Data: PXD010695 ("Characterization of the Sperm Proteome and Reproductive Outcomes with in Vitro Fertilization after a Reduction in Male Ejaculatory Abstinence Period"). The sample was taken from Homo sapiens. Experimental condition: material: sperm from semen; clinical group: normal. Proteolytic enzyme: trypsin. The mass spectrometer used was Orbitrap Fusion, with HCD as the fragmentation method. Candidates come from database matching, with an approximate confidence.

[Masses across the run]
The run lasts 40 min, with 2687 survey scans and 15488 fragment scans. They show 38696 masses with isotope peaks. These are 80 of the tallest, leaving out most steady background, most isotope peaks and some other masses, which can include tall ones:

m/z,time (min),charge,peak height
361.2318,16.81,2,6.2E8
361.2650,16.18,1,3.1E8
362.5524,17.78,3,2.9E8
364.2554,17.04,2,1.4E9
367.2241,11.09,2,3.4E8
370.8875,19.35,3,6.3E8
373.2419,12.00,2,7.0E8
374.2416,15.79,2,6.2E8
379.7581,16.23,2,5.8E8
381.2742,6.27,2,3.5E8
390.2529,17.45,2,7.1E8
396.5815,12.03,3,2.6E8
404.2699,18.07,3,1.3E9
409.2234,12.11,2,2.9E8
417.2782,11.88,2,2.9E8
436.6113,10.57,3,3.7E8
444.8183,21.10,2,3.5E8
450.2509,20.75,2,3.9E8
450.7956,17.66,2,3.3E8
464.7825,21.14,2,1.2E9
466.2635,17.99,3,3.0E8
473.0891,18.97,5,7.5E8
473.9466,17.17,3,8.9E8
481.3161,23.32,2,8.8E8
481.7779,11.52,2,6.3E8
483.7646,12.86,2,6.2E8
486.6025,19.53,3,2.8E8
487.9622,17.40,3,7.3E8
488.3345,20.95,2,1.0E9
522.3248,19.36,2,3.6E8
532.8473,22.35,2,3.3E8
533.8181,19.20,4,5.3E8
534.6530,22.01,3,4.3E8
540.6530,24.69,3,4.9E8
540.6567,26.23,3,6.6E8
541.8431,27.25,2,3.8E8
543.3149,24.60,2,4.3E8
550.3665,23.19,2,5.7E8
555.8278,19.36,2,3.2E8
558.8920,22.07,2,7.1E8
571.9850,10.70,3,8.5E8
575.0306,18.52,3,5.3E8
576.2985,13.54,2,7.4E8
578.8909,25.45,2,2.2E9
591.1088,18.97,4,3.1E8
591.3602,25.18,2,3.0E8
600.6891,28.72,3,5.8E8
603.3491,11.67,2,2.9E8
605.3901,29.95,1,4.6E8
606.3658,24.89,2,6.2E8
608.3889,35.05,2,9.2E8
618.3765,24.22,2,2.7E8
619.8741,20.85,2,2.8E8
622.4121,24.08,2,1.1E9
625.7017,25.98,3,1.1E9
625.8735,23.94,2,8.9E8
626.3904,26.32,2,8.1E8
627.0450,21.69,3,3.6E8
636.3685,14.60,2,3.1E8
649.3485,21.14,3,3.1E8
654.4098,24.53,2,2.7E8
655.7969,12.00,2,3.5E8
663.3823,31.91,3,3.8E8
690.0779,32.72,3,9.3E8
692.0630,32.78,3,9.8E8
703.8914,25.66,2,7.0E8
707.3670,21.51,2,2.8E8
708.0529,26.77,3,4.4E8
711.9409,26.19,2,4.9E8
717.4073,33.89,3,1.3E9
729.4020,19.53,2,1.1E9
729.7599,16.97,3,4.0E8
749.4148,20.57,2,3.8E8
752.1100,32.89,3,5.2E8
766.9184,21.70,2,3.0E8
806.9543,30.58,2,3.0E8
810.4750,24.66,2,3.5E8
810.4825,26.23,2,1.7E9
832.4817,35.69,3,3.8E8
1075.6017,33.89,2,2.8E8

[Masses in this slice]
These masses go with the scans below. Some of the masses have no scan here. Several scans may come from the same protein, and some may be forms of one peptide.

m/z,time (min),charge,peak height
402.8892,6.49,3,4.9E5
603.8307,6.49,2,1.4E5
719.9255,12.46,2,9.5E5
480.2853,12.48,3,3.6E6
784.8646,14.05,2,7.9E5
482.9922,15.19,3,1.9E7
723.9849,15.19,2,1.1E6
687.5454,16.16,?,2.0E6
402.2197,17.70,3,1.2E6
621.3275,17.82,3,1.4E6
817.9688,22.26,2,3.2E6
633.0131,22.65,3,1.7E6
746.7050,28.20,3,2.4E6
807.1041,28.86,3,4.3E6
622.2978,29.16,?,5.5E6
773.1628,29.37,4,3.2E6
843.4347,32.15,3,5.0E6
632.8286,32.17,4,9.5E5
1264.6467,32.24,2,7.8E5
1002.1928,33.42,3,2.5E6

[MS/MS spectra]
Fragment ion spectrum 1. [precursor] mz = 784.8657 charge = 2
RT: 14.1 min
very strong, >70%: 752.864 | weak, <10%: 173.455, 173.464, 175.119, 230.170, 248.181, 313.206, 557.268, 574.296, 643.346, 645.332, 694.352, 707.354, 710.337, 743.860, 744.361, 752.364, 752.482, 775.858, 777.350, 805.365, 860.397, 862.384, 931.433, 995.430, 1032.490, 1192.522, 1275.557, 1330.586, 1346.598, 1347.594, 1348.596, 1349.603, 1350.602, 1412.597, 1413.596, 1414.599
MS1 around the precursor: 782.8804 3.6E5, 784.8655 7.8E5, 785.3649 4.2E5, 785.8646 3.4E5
Peptide: [TMT6plex]-M[Oxidation]C[Carbamidomethyl]GLGC[Carbamidomethyl]APSAGSR
Conf.: high
Protein: Signal peptide peptidase-like 2C (SPPL2C, Q8IUH8)
Peak labels:
  175.119 y1
  574.296 y6
  645.332 y7
  805.365 y8
  862.384 y9
  1032.490 y11
  1192.522 y12
  995.430 b7
  557.268 y6-NH3
  643.346 b4-CH4SO
  860.397 b6-CH4SO
  931.433 b7-CH4SO
  752.864 precursor-CH4SO++
  775.858 precursor-H2O++
  230.170 tag ion

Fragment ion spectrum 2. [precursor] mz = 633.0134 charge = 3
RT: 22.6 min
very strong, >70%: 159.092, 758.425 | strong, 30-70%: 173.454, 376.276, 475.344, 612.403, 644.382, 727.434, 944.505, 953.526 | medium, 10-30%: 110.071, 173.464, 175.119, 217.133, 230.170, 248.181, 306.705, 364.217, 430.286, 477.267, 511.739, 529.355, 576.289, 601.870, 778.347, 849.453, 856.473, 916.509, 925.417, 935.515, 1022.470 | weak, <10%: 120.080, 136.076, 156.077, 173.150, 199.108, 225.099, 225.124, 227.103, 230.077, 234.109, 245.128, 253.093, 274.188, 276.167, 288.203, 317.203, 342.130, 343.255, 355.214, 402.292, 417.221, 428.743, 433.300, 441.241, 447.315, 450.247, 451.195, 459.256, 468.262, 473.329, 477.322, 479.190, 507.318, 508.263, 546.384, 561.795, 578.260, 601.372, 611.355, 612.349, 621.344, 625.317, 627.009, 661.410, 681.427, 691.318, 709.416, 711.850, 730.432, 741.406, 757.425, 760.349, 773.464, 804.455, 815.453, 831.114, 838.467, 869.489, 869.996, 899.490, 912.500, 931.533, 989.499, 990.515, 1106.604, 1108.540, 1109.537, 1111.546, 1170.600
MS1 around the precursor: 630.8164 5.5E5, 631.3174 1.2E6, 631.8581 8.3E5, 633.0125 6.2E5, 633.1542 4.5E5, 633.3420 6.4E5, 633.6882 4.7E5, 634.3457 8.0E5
Peptide: [TMT6plex]-SIVDNWPEN[Deamidated]HVK[TMT6plex]
Conf.: very high
Protein: NAD-dependent malic enzyme, mitochondrial (ME2, P23368)
Peak labels:
  376.276 y1
  475.344 y2
  612.403 y3
  306.705 y3++
  727.434 y4
  364.217 y4++
  856.473 y5
  428.743 y5++
  953.526 y6
  477.267 y6++
  317.203 b1
  430.286 b2
  529.355 b3
  644.382 b4
  758.425 b5
  944.505 b6
  1170.600 b8
  711.850 b10++
  709.416 y4-H2O
  838.467 y5-H2O
  935.515 y6-H2O
  468.262 y6-H2O++
  561.795 y7-NH3++
  402.292 a2
  730.432 a5
  916.509 a6
  627.009 precursor-H2O+++
  199.108 PE-CO internal
  225.099 N[Deamidated]H-CO internal
  227.103 PE internal
  230.077 DN internal
  253.093 N[Deamidated]H internal
  342.130 PEN[Deamidated] internal
  479.190 PEN[Deamidated]H internal
  578.260 PEN[Deamidated]HV internal
  110.071 Imm-H
  159.092 Imm-W
  230.170 tag ion

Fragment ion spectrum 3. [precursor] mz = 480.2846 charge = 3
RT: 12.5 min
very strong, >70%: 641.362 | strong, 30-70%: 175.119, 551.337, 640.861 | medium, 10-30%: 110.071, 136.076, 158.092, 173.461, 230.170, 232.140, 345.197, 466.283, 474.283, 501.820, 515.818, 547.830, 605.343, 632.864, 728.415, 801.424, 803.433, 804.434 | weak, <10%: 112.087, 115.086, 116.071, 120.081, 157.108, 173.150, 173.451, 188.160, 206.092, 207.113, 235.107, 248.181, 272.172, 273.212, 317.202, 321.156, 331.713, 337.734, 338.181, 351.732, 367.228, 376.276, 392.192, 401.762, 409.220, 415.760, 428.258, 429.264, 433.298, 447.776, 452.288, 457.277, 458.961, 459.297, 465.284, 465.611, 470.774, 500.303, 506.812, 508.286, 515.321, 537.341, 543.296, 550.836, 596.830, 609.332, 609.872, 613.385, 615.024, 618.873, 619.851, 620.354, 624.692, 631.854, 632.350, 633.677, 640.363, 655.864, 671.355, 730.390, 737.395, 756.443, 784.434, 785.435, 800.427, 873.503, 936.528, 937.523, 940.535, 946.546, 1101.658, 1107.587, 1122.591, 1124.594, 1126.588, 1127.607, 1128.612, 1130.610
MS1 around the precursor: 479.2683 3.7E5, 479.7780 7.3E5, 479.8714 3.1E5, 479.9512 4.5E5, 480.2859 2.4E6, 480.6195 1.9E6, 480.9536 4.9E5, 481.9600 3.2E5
Peptide: [TMT6plex]-DK[TMT6plex]QTVAYR
Conf.: very high
Protein: Sialate O-acetylesterase (SIAE, Q9HAT2)
Peak labels:
  175.119 y1
  338.181 y2
  409.220 y3
  508.286 y4
  609.332 y5
  737.395 y6
  547.830 y7++
  345.197 b1
  351.732 b2++
  415.760 b3++
  466.283 b4++
  515.818 b5++
  1101.658 b6
  551.337 b6++
  632.864 b7++
  157.108 y1-H2O
  158.092 y1-NH3
  321.156 y2-NH3
  392.192 y3-NH3
  457.277 b4-H2O++
  506.812 b5-H2O++
  317.202 a1
  474.283 precursor-H2O+++
  112.087 Imm-R-NH3
  136.076 Imm-Y
  230.170 tag ion

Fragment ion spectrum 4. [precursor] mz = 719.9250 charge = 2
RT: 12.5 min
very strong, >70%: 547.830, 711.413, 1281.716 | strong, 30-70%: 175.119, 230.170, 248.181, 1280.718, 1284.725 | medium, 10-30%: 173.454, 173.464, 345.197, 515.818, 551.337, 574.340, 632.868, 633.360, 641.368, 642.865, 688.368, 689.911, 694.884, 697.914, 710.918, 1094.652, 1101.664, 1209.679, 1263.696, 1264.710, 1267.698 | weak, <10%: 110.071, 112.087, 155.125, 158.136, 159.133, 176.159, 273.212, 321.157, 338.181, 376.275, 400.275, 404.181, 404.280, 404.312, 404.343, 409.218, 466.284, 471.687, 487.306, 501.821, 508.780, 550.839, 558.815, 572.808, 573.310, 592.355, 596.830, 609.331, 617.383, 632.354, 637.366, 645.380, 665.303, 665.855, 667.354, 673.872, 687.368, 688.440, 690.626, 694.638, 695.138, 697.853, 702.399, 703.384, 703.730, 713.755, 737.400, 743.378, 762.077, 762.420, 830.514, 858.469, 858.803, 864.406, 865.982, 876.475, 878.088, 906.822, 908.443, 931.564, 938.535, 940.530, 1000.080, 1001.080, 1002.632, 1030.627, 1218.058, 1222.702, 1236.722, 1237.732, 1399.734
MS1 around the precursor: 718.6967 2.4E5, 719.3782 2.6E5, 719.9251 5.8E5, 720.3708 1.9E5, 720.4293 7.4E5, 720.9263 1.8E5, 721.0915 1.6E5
Same neutral mass as scan 3, at another charge and at about the same time. The peaks in common include scan 3's b6++, b7++, y1, y2, y3, y5, y6 and y7++.
Peptide: [TMT6plex]-DK[TMT6plex]QTVAYR
Conf.: very high
Protein: Sialate O-acetylesterase (SIAE, Q9HAT2)
Peak labels:
  175.119 y1
  338.181 y2
  409.218 y3
  609.331 y5
  737.400 y6
  1094.652 y7
  547.830 y7++
  345.197 b1
  830.514 b3
  931.564 b4
  466.284 b4++
  1030.627 b5
  515.818 b5++
  1101.664 b6
  551.337 b6++
  632.868 b7++
  321.157 y2-NH3
  1002.632 a5
  710.918 precursor-H2O++
  711.413 precursor-NH3++
  112.087 Imm-R-NH3
  230.170 tag ion

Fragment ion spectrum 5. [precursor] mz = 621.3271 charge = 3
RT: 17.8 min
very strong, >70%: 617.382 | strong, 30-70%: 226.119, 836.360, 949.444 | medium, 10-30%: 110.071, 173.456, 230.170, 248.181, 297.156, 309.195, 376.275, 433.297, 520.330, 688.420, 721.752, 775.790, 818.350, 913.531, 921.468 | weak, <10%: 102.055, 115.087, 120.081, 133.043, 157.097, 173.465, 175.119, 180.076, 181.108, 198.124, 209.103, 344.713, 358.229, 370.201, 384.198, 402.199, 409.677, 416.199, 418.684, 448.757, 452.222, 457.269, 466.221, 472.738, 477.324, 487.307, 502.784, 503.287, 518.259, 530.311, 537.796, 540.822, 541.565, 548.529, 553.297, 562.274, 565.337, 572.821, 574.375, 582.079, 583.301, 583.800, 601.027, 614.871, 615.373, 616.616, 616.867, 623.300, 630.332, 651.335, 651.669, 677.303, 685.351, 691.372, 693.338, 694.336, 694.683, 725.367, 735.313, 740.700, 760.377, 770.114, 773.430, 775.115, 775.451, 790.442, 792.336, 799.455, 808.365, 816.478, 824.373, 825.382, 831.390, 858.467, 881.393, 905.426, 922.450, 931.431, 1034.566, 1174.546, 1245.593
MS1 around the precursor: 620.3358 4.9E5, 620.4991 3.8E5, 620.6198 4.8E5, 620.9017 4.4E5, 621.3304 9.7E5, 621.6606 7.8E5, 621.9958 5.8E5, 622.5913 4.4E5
Peptide: [TMT6plex]-QC[Carbamidomethyl]C[Carbamidomethyl]GTLPQAPSGK[TMT6plex]
Conf.: very high
Protein: Proton-coupled zinc antiporter SLC30A1 (SLC30A1, Q9Y6M5)
Peak labels:
  376.275 y1
  433.297 y2
  520.330 y3
  617.382 y4
  309.195 y4++
  688.420 y5
  344.713 y5++
  816.478 y6
  913.531 y7
  457.269 y7++
  358.229 b1
  518.259 b2
  735.313 b4
  836.360 b5
  949.444 b6
  1174.546 b8
  1245.593 b9
  799.455 y6-NH3
  448.757 y7-NH3++
  818.350 b5-H2O
  931.431 b6-H2O
  808.365 a5
  198.124 PQ-CO internal
  226.119 PQ internal
  297.156 PQA internal
  133.043 Imm-C(cam)
  230.170 tag ion

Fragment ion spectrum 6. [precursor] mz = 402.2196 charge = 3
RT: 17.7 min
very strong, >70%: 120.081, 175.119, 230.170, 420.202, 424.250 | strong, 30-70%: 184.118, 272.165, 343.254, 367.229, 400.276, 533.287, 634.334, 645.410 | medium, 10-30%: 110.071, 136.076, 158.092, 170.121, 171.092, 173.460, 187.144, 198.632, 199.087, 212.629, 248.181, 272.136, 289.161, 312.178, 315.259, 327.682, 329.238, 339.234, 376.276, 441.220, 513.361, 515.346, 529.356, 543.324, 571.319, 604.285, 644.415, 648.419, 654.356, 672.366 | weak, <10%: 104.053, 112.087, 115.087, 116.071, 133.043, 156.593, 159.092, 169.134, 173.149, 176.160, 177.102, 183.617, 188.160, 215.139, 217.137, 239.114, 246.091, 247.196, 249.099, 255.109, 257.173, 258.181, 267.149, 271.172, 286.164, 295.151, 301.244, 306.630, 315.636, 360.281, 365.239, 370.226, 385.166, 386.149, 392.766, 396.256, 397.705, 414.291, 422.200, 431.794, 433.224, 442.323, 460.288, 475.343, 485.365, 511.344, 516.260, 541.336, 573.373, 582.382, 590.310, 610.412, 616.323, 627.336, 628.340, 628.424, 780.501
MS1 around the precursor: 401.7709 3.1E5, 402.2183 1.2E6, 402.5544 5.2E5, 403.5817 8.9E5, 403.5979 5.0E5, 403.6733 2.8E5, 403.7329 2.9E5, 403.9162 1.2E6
Peptide: [TMT6plex]-HGFTIMNR
Conf.: very high
Protein: mRNA-decapping enzyme 1B (DCP1B, Q8IZD4)
Peak labels:
  175.119 y1
  289.161 y2
  420.202 y3
  533.287 y4
  267.149 y4++
  634.334 y5
  367.229 b1
  184.118 b1++
  424.250 b2
  212.629 b2++
  571.319 b3
  286.164 b3++
  672.366 b4
  158.092 y1-NH3
  272.136 y2-NH3
  516.260 y4-NH3
  616.323 y5-H2O
  654.356 b4-H2O
  327.682 b4-H2O++
  339.234 a1
  396.256 a2
  543.324 a3
  187.144 TI-CO internal
  215.139 TI internal
  246.091 MN internal
  104.053 Imm-M
  110.071 Imm-H
  112.087 Imm-R-NH3
  120.081 Imm-F
  230.170 tag ion

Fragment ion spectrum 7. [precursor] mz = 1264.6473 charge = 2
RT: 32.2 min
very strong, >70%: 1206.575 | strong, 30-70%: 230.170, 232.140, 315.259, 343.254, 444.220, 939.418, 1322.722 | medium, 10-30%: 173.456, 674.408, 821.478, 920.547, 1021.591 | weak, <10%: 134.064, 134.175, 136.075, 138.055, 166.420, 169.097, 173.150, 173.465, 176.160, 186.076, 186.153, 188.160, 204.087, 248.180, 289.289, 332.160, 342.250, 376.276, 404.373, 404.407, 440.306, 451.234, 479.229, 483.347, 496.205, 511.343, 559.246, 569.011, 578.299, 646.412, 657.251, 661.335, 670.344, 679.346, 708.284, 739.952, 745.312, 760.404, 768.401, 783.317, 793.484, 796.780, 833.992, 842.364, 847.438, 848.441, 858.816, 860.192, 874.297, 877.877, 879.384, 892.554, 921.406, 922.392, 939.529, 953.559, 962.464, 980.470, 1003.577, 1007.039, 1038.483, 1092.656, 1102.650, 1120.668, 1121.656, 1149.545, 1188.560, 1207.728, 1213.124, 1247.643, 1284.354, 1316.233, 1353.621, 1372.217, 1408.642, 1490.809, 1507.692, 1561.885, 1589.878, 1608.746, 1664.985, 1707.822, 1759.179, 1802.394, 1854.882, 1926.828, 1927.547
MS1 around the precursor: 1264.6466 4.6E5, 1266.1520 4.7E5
Peptide: [TMT6plex]-IPAYFVTVSDPAVPPGEDPDGR
Conf.: very high
Protein: Valine--tRNA ligase (VARS1, P26640)
Peak labels:
  232.140 y2
  444.220 y4
  559.246 y5
  745.312 y7
  842.364 y8
  939.418 y9
  1038.483 y10
  1206.575 y12
  1408.642 y14
  1507.692 y15
  1608.746 y16
  1707.822 y17
  1854.882 y18
  343.254 b1
  440.306 b2
  511.343 b3
  674.408 b4
  821.478 b5
  920.547 b6
  1021.591 b7
  1120.668 b8
  1322.722 b10
  1490.809 b12
  1589.878 b13
  921.406 y9-H2O
  922.392 y9-NH3
  1188.560 y12-H2O
  1003.577 b7-H2O
  1102.650 b8-H2O
  315.259 a1
  483.347 a3
  646.412 a4
  793.484 a5
  892.554 a6
  1561.885 a13
  169.097 PA internal
  332.160 PAY internal
  479.229 PAYF internal
  496.205 PPGED internal
  578.299 PAYFV internal
  679.346 PAYFVT internal
  136.075 Imm-Y
  230.170 tag ion

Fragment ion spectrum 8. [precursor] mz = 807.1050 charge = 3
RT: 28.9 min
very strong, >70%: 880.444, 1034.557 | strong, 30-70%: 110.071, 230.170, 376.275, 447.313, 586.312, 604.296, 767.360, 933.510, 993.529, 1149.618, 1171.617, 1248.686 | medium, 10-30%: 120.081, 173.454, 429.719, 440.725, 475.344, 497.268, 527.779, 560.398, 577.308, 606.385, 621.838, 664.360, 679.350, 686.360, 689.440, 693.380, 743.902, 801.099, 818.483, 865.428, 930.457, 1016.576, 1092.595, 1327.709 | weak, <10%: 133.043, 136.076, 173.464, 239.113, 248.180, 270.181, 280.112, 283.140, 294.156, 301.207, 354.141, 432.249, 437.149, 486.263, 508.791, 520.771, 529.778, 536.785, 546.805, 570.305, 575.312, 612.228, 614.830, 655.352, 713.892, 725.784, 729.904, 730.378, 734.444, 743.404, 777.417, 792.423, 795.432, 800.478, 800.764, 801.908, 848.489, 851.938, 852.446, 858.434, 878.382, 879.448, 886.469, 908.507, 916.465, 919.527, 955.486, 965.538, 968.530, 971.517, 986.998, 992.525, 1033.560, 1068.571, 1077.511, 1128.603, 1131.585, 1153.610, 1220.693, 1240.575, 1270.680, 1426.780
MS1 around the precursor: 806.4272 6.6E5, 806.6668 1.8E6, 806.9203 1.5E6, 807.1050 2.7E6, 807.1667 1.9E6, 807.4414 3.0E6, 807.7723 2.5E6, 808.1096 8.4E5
Peptide: [TMT6plex]-AMGDYLIVGVHTDEEIAK[TMT6plex]
Conf.: very high
Protein: Ethanolamine-phosphate cytidylyltransferase (PCYT2, Q99447)
Peak labels:
  376.275 y1
  447.313 y2
  560.398 y3
  689.440 y4
  818.483 y5
  933.510 y6
  1034.557 y7
  1171.617 y8
  586.312 y8++
  1270.680 y9
  1327.709 y10
  664.360 y10++
  1426.780 y11
  713.892 y11++
  908.507 y14++
  301.207 b1
  432.249 b2
  604.296 b4
  767.360 b5
  880.444 b6
  993.529 b7
  1092.595 b8
  1149.618 b9
  1248.686 b10
  693.380 b11++
  743.902 b12++
  930.457 b15++
  986.998 b16++
  800.478 y5-H2O
  1153.610 y8-H2O
  577.308 y8-H2O++
  655.352 y10-H2O++
  852.446 a6
  965.538 a7
  1220.693 a10
  801.099 precursor-H2O+++
  239.113 HT internal
  270.181 IVG internal
  294.156 GVH internal
  354.141 HTD internal
  110.071 Imm-H
  136.076 Imm-Y
  230.170 tag ion
Probable co-eluting peptide: [TMT6plex]-AYHEQLTVAEITNAC[Carbamidomethyl]FEPANQMVK[TMT6plex], 4+, precursor 806.42. Ions: y2 475.344, y3 606.385, b4 730.378, y4 734.444, y5 848.489, b5 858.434, y6 919.527, b6 971.517, y7 1016.576

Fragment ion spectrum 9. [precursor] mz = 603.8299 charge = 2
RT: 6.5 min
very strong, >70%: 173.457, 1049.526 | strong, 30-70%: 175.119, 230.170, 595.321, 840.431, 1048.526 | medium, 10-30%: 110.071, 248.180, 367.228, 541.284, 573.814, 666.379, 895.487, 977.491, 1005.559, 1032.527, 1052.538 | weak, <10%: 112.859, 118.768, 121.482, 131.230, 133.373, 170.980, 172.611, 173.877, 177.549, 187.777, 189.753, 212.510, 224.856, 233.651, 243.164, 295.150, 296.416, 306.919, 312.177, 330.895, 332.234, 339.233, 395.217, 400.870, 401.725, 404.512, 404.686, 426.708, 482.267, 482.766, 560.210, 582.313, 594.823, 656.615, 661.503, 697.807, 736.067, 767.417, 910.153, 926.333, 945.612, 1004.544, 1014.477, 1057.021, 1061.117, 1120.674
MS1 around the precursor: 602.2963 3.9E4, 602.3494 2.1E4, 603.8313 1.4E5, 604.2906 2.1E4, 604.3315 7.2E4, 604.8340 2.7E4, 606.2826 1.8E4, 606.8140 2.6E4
Peptide: [TMT6plex]-HGLETQHR
Conf.: high
Protein: Protein Hook homolog 2 (HOOK2, Q96ED9)
Peak labels:
  175.119 y1
  312.177 y2
  541.284 y4
  840.431 y7
  367.228 b1
  666.379 b4
  767.417 b5
  895.487 b6
  1032.527 b7
  295.150 y2-NH3
  339.233 a1
  1004.544 a7
  594.823 precursor-H2O++
  595.321 precursor-NH3++
  110.071 Imm-H
  230.170 tag ion

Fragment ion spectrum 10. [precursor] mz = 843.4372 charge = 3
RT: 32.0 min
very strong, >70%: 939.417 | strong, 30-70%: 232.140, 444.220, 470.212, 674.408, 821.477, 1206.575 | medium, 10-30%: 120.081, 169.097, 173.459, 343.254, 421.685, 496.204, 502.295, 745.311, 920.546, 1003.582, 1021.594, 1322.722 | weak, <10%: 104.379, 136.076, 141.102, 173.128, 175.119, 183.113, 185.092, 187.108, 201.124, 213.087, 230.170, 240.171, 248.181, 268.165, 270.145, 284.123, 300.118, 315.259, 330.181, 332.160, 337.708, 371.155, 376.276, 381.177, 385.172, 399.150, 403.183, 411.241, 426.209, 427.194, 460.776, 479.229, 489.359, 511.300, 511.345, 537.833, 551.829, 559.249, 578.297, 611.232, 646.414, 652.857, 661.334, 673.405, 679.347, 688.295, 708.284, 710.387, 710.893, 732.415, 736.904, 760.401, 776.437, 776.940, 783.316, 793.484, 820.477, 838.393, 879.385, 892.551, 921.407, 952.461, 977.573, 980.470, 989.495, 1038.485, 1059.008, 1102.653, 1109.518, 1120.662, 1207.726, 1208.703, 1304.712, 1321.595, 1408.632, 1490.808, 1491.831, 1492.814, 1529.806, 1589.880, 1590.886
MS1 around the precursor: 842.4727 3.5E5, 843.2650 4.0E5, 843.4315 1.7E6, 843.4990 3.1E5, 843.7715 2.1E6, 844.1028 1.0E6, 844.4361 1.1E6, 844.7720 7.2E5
The same neutral mass as scan 7, at another charge and at about the same time. Recurring here: scan 7's y2, y4, y5, y7, y9, y10, y12 and y14.
Peptide: [TMT6plex]-IPAYFVTVSDPAVPPGEDPDGR
Conf.: very high
Protein: Valine--tRNA ligase (VARS1, P26640)
Peak labels:
  175.119 y1
  232.140 y2
  444.220 y4
  559.249 y5
  688.295 y6
  745.311 y7
  421.685 y8++
  939.417 y9
  470.212 y9++
  1038.485 y10
  1109.518 y11
  1206.575 y12
  1321.595 y13
  1408.632 y14
  343.254 b1
  511.345 b3
  674.408 b4
  821.477 b5
  920.546 b6
  1021.594 b7
  1120.662 b8
  1322.722 b10
  1490.808 b12
  1589.880 b13
  426.209 y4-H2O
  427.194 y4-NH3
  921.407 y9-H2O
  1003.582 b7-H2O
  1102.653 b8-H2O
  1304.712 b10-H2O
  315.259 a1
  646.414 a4
  793.484 a5
  892.551 a6
  141.102 PA-CO internal
  169.097 PA internal
  173.128 VT-CO internal
  183.113 VT-H2O internal
  185.092 DP-CO internal
  187.108 VS internal
  201.124 VT internal
  213.087 DP internal
  268.165 PAV internal
  284.123 DPA internal
  300.118 SDP internal
  332.160 PAY internal
  371.155 SDPA internal
  381.177 PPGE internal
  399.150 PGED internal
  403.183 TVSD internal
  479.229 PAYF internal
  496.204 PPGED internal
  578.297 PAYFV internal
  611.232 PGEDPD internal
  679.347 PAYFVT internal
  120.081 Imm-F
  136.076 Imm-Y
  230.170 tag ion
  1590.886 b13 isotope

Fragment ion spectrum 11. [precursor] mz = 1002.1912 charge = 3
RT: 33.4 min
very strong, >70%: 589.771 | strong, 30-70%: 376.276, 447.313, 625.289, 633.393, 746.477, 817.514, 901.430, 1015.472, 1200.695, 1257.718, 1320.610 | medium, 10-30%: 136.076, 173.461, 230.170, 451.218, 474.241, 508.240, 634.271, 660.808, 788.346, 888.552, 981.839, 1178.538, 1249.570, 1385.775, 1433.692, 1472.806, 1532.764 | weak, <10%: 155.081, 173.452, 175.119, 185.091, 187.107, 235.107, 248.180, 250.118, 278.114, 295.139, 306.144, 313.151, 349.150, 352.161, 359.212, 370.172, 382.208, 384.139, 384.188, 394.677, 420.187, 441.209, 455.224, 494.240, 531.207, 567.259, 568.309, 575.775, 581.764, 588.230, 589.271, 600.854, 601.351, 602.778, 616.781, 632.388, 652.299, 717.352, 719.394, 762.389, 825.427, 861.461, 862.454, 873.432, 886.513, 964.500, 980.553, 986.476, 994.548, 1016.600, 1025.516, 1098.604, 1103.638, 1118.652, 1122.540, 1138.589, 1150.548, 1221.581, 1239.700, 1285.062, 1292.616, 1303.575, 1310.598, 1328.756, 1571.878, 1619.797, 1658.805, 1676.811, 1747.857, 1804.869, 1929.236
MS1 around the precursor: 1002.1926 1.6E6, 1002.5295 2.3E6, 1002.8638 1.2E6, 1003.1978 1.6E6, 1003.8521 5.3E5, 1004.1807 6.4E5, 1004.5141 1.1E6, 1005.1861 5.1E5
Peptide: [TMT6plex]-EDC[Carbamidomethyl]PGLNYAALVSGAGPSQAALWAK[TMT6plex]
Conf.: very high
Protein: Nicotinate-nucleotide pyrophosphorylase [carboxylating] (QPRT, Q15274)
Peak labels:
  376.276 y1
  447.313 y2
  633.393 y3
  746.477 y4
  817.514 y5
  888.552 y6
  1016.600 y7
  1103.638 y8
  1200.695 y9
  600.854 y9++
  1257.718 y10
  1328.756 y11
  1385.775 y12
  1472.806 y13
  1571.878 y14
  359.212 b1
  474.241 b2
  634.271 b3
  788.346 b5
  901.430 b6
  1015.472 b7
  1178.538 b8
  1249.570 b9
  1320.610 b10
  1433.692 b11
  1532.764 b12
  1619.797 b13
  1676.811 b14
  1747.857 b15
  1804.869 b16
  1239.700 y10-H2O
  1303.575 b10-NH3
  1658.805 b14-H2O
  873.432 a6
  1150.548 a8
  1221.581 a9
  1292.616 a10
  155.081 PG internal
  185.091 PS internal
  187.107 VS internal
  235.107 YA internal
  250.118 NY-CO internal
  278.114 NY internal
  295.139 PSQ-H2O internal
  306.144 YAA internal
  313.151 PSQ internal
  349.150 NYA internal
  370.172 GPSQ internal
  382.208 PGLN internal
  384.188 PSQA internal
  420.187 NYAA internal
  455.224 PSQAA internal
  568.309 PSQAAL internal
  136.076 Imm-Y
  230.170 tag ion
  601.351 y9++ isotope

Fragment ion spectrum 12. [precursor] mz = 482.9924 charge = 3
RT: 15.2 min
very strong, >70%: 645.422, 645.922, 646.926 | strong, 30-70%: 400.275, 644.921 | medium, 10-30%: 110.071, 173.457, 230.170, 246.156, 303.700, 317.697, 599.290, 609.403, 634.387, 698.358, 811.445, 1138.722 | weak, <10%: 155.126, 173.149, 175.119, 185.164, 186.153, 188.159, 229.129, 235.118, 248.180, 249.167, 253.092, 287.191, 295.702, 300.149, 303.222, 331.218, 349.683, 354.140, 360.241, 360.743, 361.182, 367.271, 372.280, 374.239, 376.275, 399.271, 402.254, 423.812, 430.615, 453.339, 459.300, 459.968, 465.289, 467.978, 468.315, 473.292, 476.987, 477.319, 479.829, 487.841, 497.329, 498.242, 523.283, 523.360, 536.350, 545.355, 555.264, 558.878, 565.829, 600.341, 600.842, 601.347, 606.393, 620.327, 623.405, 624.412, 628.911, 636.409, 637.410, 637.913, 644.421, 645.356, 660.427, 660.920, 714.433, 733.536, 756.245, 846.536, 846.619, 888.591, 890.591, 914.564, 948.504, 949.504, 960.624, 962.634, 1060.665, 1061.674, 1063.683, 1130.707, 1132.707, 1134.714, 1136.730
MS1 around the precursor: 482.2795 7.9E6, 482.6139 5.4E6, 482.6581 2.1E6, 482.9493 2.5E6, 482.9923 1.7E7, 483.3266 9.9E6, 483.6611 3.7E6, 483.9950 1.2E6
Peptide: [TMT6plex]-TAAQLK[TMT6plex]K[TMT6plex]
Conf.: high
Protein: Valine--tRNA ligase (VARS1, P26640)
Peak labels:
  376.275 y1
  733.536 y2
  367.271 y2++
  846.619 y3
  423.812 y3++
  487.841 y4++
  523.360 y5++
  558.878 y6++
  331.218 b1
  402.254 b2
  473.292 b3
  601.347 b4
  714.433 b5
  536.350 b6++
  303.222 a1
  476.987 precursor-H2O+++
  477.319 precursor-NH3+++
  230.170 tag ion

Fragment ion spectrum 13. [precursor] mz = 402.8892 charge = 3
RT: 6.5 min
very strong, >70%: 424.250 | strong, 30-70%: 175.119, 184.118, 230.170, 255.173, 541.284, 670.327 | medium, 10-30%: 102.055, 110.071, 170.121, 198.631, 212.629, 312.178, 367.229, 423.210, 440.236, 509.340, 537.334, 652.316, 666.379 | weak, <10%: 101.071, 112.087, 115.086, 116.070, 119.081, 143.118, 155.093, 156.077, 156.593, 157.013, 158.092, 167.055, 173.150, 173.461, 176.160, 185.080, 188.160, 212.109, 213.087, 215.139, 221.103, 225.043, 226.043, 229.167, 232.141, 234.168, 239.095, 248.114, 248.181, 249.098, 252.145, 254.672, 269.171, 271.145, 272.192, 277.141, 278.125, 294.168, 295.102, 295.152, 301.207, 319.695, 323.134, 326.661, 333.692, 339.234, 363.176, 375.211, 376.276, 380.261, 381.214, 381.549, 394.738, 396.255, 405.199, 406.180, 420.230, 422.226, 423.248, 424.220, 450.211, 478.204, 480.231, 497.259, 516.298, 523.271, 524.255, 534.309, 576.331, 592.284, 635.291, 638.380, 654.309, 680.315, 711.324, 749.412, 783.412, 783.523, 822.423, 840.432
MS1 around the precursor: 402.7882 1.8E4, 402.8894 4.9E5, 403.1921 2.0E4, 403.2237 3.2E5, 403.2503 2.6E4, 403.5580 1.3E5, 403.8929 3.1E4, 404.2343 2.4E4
Same neutral mass as scan 9, in a different charge state and at about the same time. The peaks in common include that scan's b1, b4, y1, y2, y4 and y7.
Peptide: [TMT6plex]-HGLETQHR
Conf.: very high
Protein: Protein Hook homolog 2 (HOOK2, Q96ED9)
Peak labels:
  175.119 y1
  312.178 y2
  156.593 y2++
  440.236 y3
  541.284 y4
  271.145 y4++
  670.327 y5
  783.412 y6
  840.432 y7
  367.229 b1
  184.118 b1++
  424.250 b2
  212.629 b2++
  537.334 b3
  269.171 b3++
  666.379 b4
  333.692 b4++
  158.092 y1-NH3
  294.168 y2-H2O
  295.152 y2-NH3
  422.226 y3-H2O
  423.210 y3-NH3
  212.109 y3-NH3++
  523.271 y4-H2O
  524.255 y4-NH3
  652.316 y5-H2O
  326.661 y5-H2O++
  822.423 y7-H2O
  749.412 b5-H2O
  375.211 b5-H2O++
  339.234 a1
  396.255 a2
  509.340 a3
  638.380 a4
  101.071 Imm-Q
  102.055 Imm-E
  110.071 Imm-H
  112.087 Imm-R-NH3
  230.170 tag ion

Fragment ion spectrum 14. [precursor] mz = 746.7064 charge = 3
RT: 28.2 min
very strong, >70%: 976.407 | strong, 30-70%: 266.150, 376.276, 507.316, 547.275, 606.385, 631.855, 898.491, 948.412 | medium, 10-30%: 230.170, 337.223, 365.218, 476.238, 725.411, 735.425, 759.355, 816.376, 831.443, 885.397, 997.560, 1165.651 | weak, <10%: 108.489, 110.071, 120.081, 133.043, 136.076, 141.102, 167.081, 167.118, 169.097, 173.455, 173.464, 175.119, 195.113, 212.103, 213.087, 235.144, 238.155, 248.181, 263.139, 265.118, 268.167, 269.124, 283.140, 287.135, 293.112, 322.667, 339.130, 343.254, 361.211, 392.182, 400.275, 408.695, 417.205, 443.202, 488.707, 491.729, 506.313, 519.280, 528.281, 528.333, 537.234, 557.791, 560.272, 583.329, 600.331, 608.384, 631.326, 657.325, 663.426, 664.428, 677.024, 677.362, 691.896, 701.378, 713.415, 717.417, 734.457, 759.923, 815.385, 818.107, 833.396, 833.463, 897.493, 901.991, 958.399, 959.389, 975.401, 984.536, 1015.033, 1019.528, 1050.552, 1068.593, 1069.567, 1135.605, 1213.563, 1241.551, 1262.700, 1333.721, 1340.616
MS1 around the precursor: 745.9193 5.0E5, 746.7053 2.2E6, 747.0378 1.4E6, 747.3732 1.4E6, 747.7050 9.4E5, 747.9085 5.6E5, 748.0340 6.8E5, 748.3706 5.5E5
Peptide: [TMT6plex]-MDAPDGC[Carbamidomethyl]PPAVYEVMK[TMT6plex]
Conf.: very high
Protein: Tyrosine-protein kinase CSK (CSK, P41240)
Peak labels:
  376.276 y1
  507.316 y2
  606.385 y3
  735.425 y4
  898.491 y5
  997.560 y6
  1068.593 y7
  1165.651 y8
  583.329 y8++
  1262.700 y9
  631.855 y9++
  361.211 b1
  476.238 b2
  547.275 b3
  759.355 b5
  816.376 b6
  976.407 b7
  1241.551 b10
  1340.616 b11
  717.417 y4-H2O
  958.399 b7-H2O
  519.280 a3
  948.412 a7
  141.102 AP-CO internal
  167.118 PP-CO internal
  169.097 AP internal
  195.113 PP internal
  213.087 PD internal
  235.144 VY-CO internal
  263.139 VY internal
  265.118 YE-CO internal
  266.150 PPA internal
  268.167 PAV internal
  293.112 YE internal
  365.218 PPAV internal
  392.182 VYE internal
  528.281 PPAVY internal
  560.272 PAVYE internal
  657.325 PPAVYE internal
  133.043 Imm-C(cam)
  136.076 Imm-Y
  230.170 tag ion

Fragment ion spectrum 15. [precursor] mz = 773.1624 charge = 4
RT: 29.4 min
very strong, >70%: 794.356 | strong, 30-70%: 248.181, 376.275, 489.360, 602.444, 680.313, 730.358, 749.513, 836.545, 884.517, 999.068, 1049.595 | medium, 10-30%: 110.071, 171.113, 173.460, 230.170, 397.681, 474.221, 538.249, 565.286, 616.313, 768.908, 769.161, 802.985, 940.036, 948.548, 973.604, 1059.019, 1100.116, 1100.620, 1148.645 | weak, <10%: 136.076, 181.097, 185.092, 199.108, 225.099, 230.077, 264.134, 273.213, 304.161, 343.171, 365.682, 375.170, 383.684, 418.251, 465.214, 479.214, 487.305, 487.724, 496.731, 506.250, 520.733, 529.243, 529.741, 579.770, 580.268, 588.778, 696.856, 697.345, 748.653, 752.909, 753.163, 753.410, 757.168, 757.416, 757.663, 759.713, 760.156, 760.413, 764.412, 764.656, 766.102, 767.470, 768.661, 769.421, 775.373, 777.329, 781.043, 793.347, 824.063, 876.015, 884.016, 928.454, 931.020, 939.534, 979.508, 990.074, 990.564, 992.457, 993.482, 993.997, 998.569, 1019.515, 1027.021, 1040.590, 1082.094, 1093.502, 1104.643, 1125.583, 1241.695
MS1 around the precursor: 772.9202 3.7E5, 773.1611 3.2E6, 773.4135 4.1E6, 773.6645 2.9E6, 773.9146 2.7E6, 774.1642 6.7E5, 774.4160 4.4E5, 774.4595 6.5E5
Peptide: [TMT6plex]-STM[Oxidation]DNPTTTQYASLMHSFILK[TMT6plex]AR with an M+2 precursor
Conf.: very low
Protein: Dynein light chain roadblock-type 1 (DYNLRB1, Q9NP97), if the peptide is right
Peak labels:
  418.251 b2
  565.286 b3
  680.313 b4
  794.356 b5
  992.457 b7
  1093.502 b8
  616.313 b4-CH4SO
  730.358 b5-CH4SO
  777.329 b5-NH3
  928.454 b7-CH4SO
  110.071 Imm-H
  136.076 Imm-Y
  230.170 tag ion

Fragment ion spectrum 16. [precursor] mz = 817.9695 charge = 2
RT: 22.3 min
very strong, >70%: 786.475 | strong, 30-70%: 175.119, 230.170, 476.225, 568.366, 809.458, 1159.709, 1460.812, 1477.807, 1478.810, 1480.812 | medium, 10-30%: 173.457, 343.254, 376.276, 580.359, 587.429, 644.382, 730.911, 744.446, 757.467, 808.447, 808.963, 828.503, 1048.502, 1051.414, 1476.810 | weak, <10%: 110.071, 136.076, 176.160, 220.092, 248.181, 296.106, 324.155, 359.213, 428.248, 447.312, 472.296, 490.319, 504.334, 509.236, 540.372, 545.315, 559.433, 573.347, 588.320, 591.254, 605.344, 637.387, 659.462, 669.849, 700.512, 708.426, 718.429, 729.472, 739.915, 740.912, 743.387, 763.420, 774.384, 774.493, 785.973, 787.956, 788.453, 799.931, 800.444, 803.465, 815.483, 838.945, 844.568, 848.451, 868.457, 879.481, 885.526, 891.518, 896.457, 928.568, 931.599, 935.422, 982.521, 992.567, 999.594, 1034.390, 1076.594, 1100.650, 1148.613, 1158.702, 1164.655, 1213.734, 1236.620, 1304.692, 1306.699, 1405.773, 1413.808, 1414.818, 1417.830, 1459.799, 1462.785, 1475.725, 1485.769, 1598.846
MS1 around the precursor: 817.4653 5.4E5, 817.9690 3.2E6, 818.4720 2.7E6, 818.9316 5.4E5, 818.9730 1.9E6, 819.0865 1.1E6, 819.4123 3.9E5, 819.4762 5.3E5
Peptide: [TMT6plex]-K[TMT6plex]LGSSLDWDR
Conf.: very high
Protein: Valine--tRNA ligase (VARS1, P26640)
Peak labels:
  175.119 y1
  476.225 y3
  591.254 y4
  935.422 y8
  1048.502 y9
  587.429 b1
  700.512 b2
  844.568 b4
  931.599 b5
  1159.709 b7
  580.359 b7++
  1460.812 b9
  730.911 b9++
  559.433 a1
  808.963 precursor-H2O++
  809.458 precursor-NH3++
  230.170 tag ion
Probable co-eluting peptide: [TMT6plex]-EITALAPSTM[Oxidation]K[TMT6plex], 2+, precursor 818.48. Ions: y1 376.276, b2 472.296, b3 573.347, b4 644.382, b5 757.467, y5 808.447, b6 828.503, y6 879.481, y7 992.567, y9 1164.655

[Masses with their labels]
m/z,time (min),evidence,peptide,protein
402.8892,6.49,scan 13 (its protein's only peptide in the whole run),[TMT6plex]-HGLETQHR,HOOK2 (rests on one peptide)
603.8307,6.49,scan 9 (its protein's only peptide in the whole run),[TMT6plex]-HGLETQHR,HOOK2 (rests on one peptide)
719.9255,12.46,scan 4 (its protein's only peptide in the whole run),[TMT6plex]-DK[TMT6plex]QTVAYR,SIAE (rests on one peptide)
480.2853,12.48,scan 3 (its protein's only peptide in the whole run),[TMT6plex]-DK[TMT6plex]QTVAYR,SIAE (rests on one peptide)
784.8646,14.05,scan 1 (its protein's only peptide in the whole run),[TMT6plex]-M[Oxidation]C[Carbamidomethyl]GLGC[Carbamidomethyl]APSAGSR,SPPL2C (rests on one peptide)
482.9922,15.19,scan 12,[TMT6plex]-TAAQLK[TMT6plex]K[TMT6plex],VARS1
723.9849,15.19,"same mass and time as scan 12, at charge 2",[TMT6plex]-TAAQLK[TMT6plex]K[TMT6plex],VARS1
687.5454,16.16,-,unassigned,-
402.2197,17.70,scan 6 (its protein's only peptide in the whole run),[TMT6plex]-HGFTIMNR,DCP1B (rests on one peptide)
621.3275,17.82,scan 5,[TMT6plex]-QC[Carbamidomethyl]C[Carbamidomethyl]GTLPQAPSGK[TMT6plex],SLC30A1
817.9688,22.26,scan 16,[TMT6plex]-K[TMT6plex]LGSSLDWDR,VARS1
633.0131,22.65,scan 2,[TMT6plex]-SIVDNWPEN[Deamidated]HVK[TMT6plex],ME2
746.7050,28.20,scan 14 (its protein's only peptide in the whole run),[TMT6plex]-MDAPDGC[Carbamidomethyl]PPAVYEVMK[TMT6plex],CSK (rests on one peptide)
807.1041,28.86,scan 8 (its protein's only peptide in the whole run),[TMT6plex]-AMGDYLIVGVHTDEEIAK[TMT6plex],PCYT2 (rests on one peptide)
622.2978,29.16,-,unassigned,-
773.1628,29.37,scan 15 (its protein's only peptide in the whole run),[TMT6plex]-STM[Oxidation]DNPTTTQYASLMHSFILK[TMT6plex]AR with an M+2 precursor (only a guess),"DYNLRB1, if the peptide is right (rests on one peptide)"
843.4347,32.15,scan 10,[TMT6plex]-IPAYFVTVSDPAVPPGEDPDGR,VARS1
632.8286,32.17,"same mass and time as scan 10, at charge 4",[TMT6plex]-IPAYFVTVSDPAVPPGEDPDGR,VARS1
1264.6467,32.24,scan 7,[TMT6plex]-IPAYFVTVSDPAVPPGEDPDGR,VARS1
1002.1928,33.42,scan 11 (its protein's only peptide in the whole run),[TMT6plex]-EDC[Carbamidomethyl]PGLNYAALVSGAGPSQAALWAK[TMT6plex],QPRT (rests on one peptide)

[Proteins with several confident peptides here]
- Scans 7, 10, 12 and 16: 3 peptides of Valine--tRNA ligase (VARS1, P26640). These scans cover residues 230-236, 433-442 and 731-752 of its 1264 residues.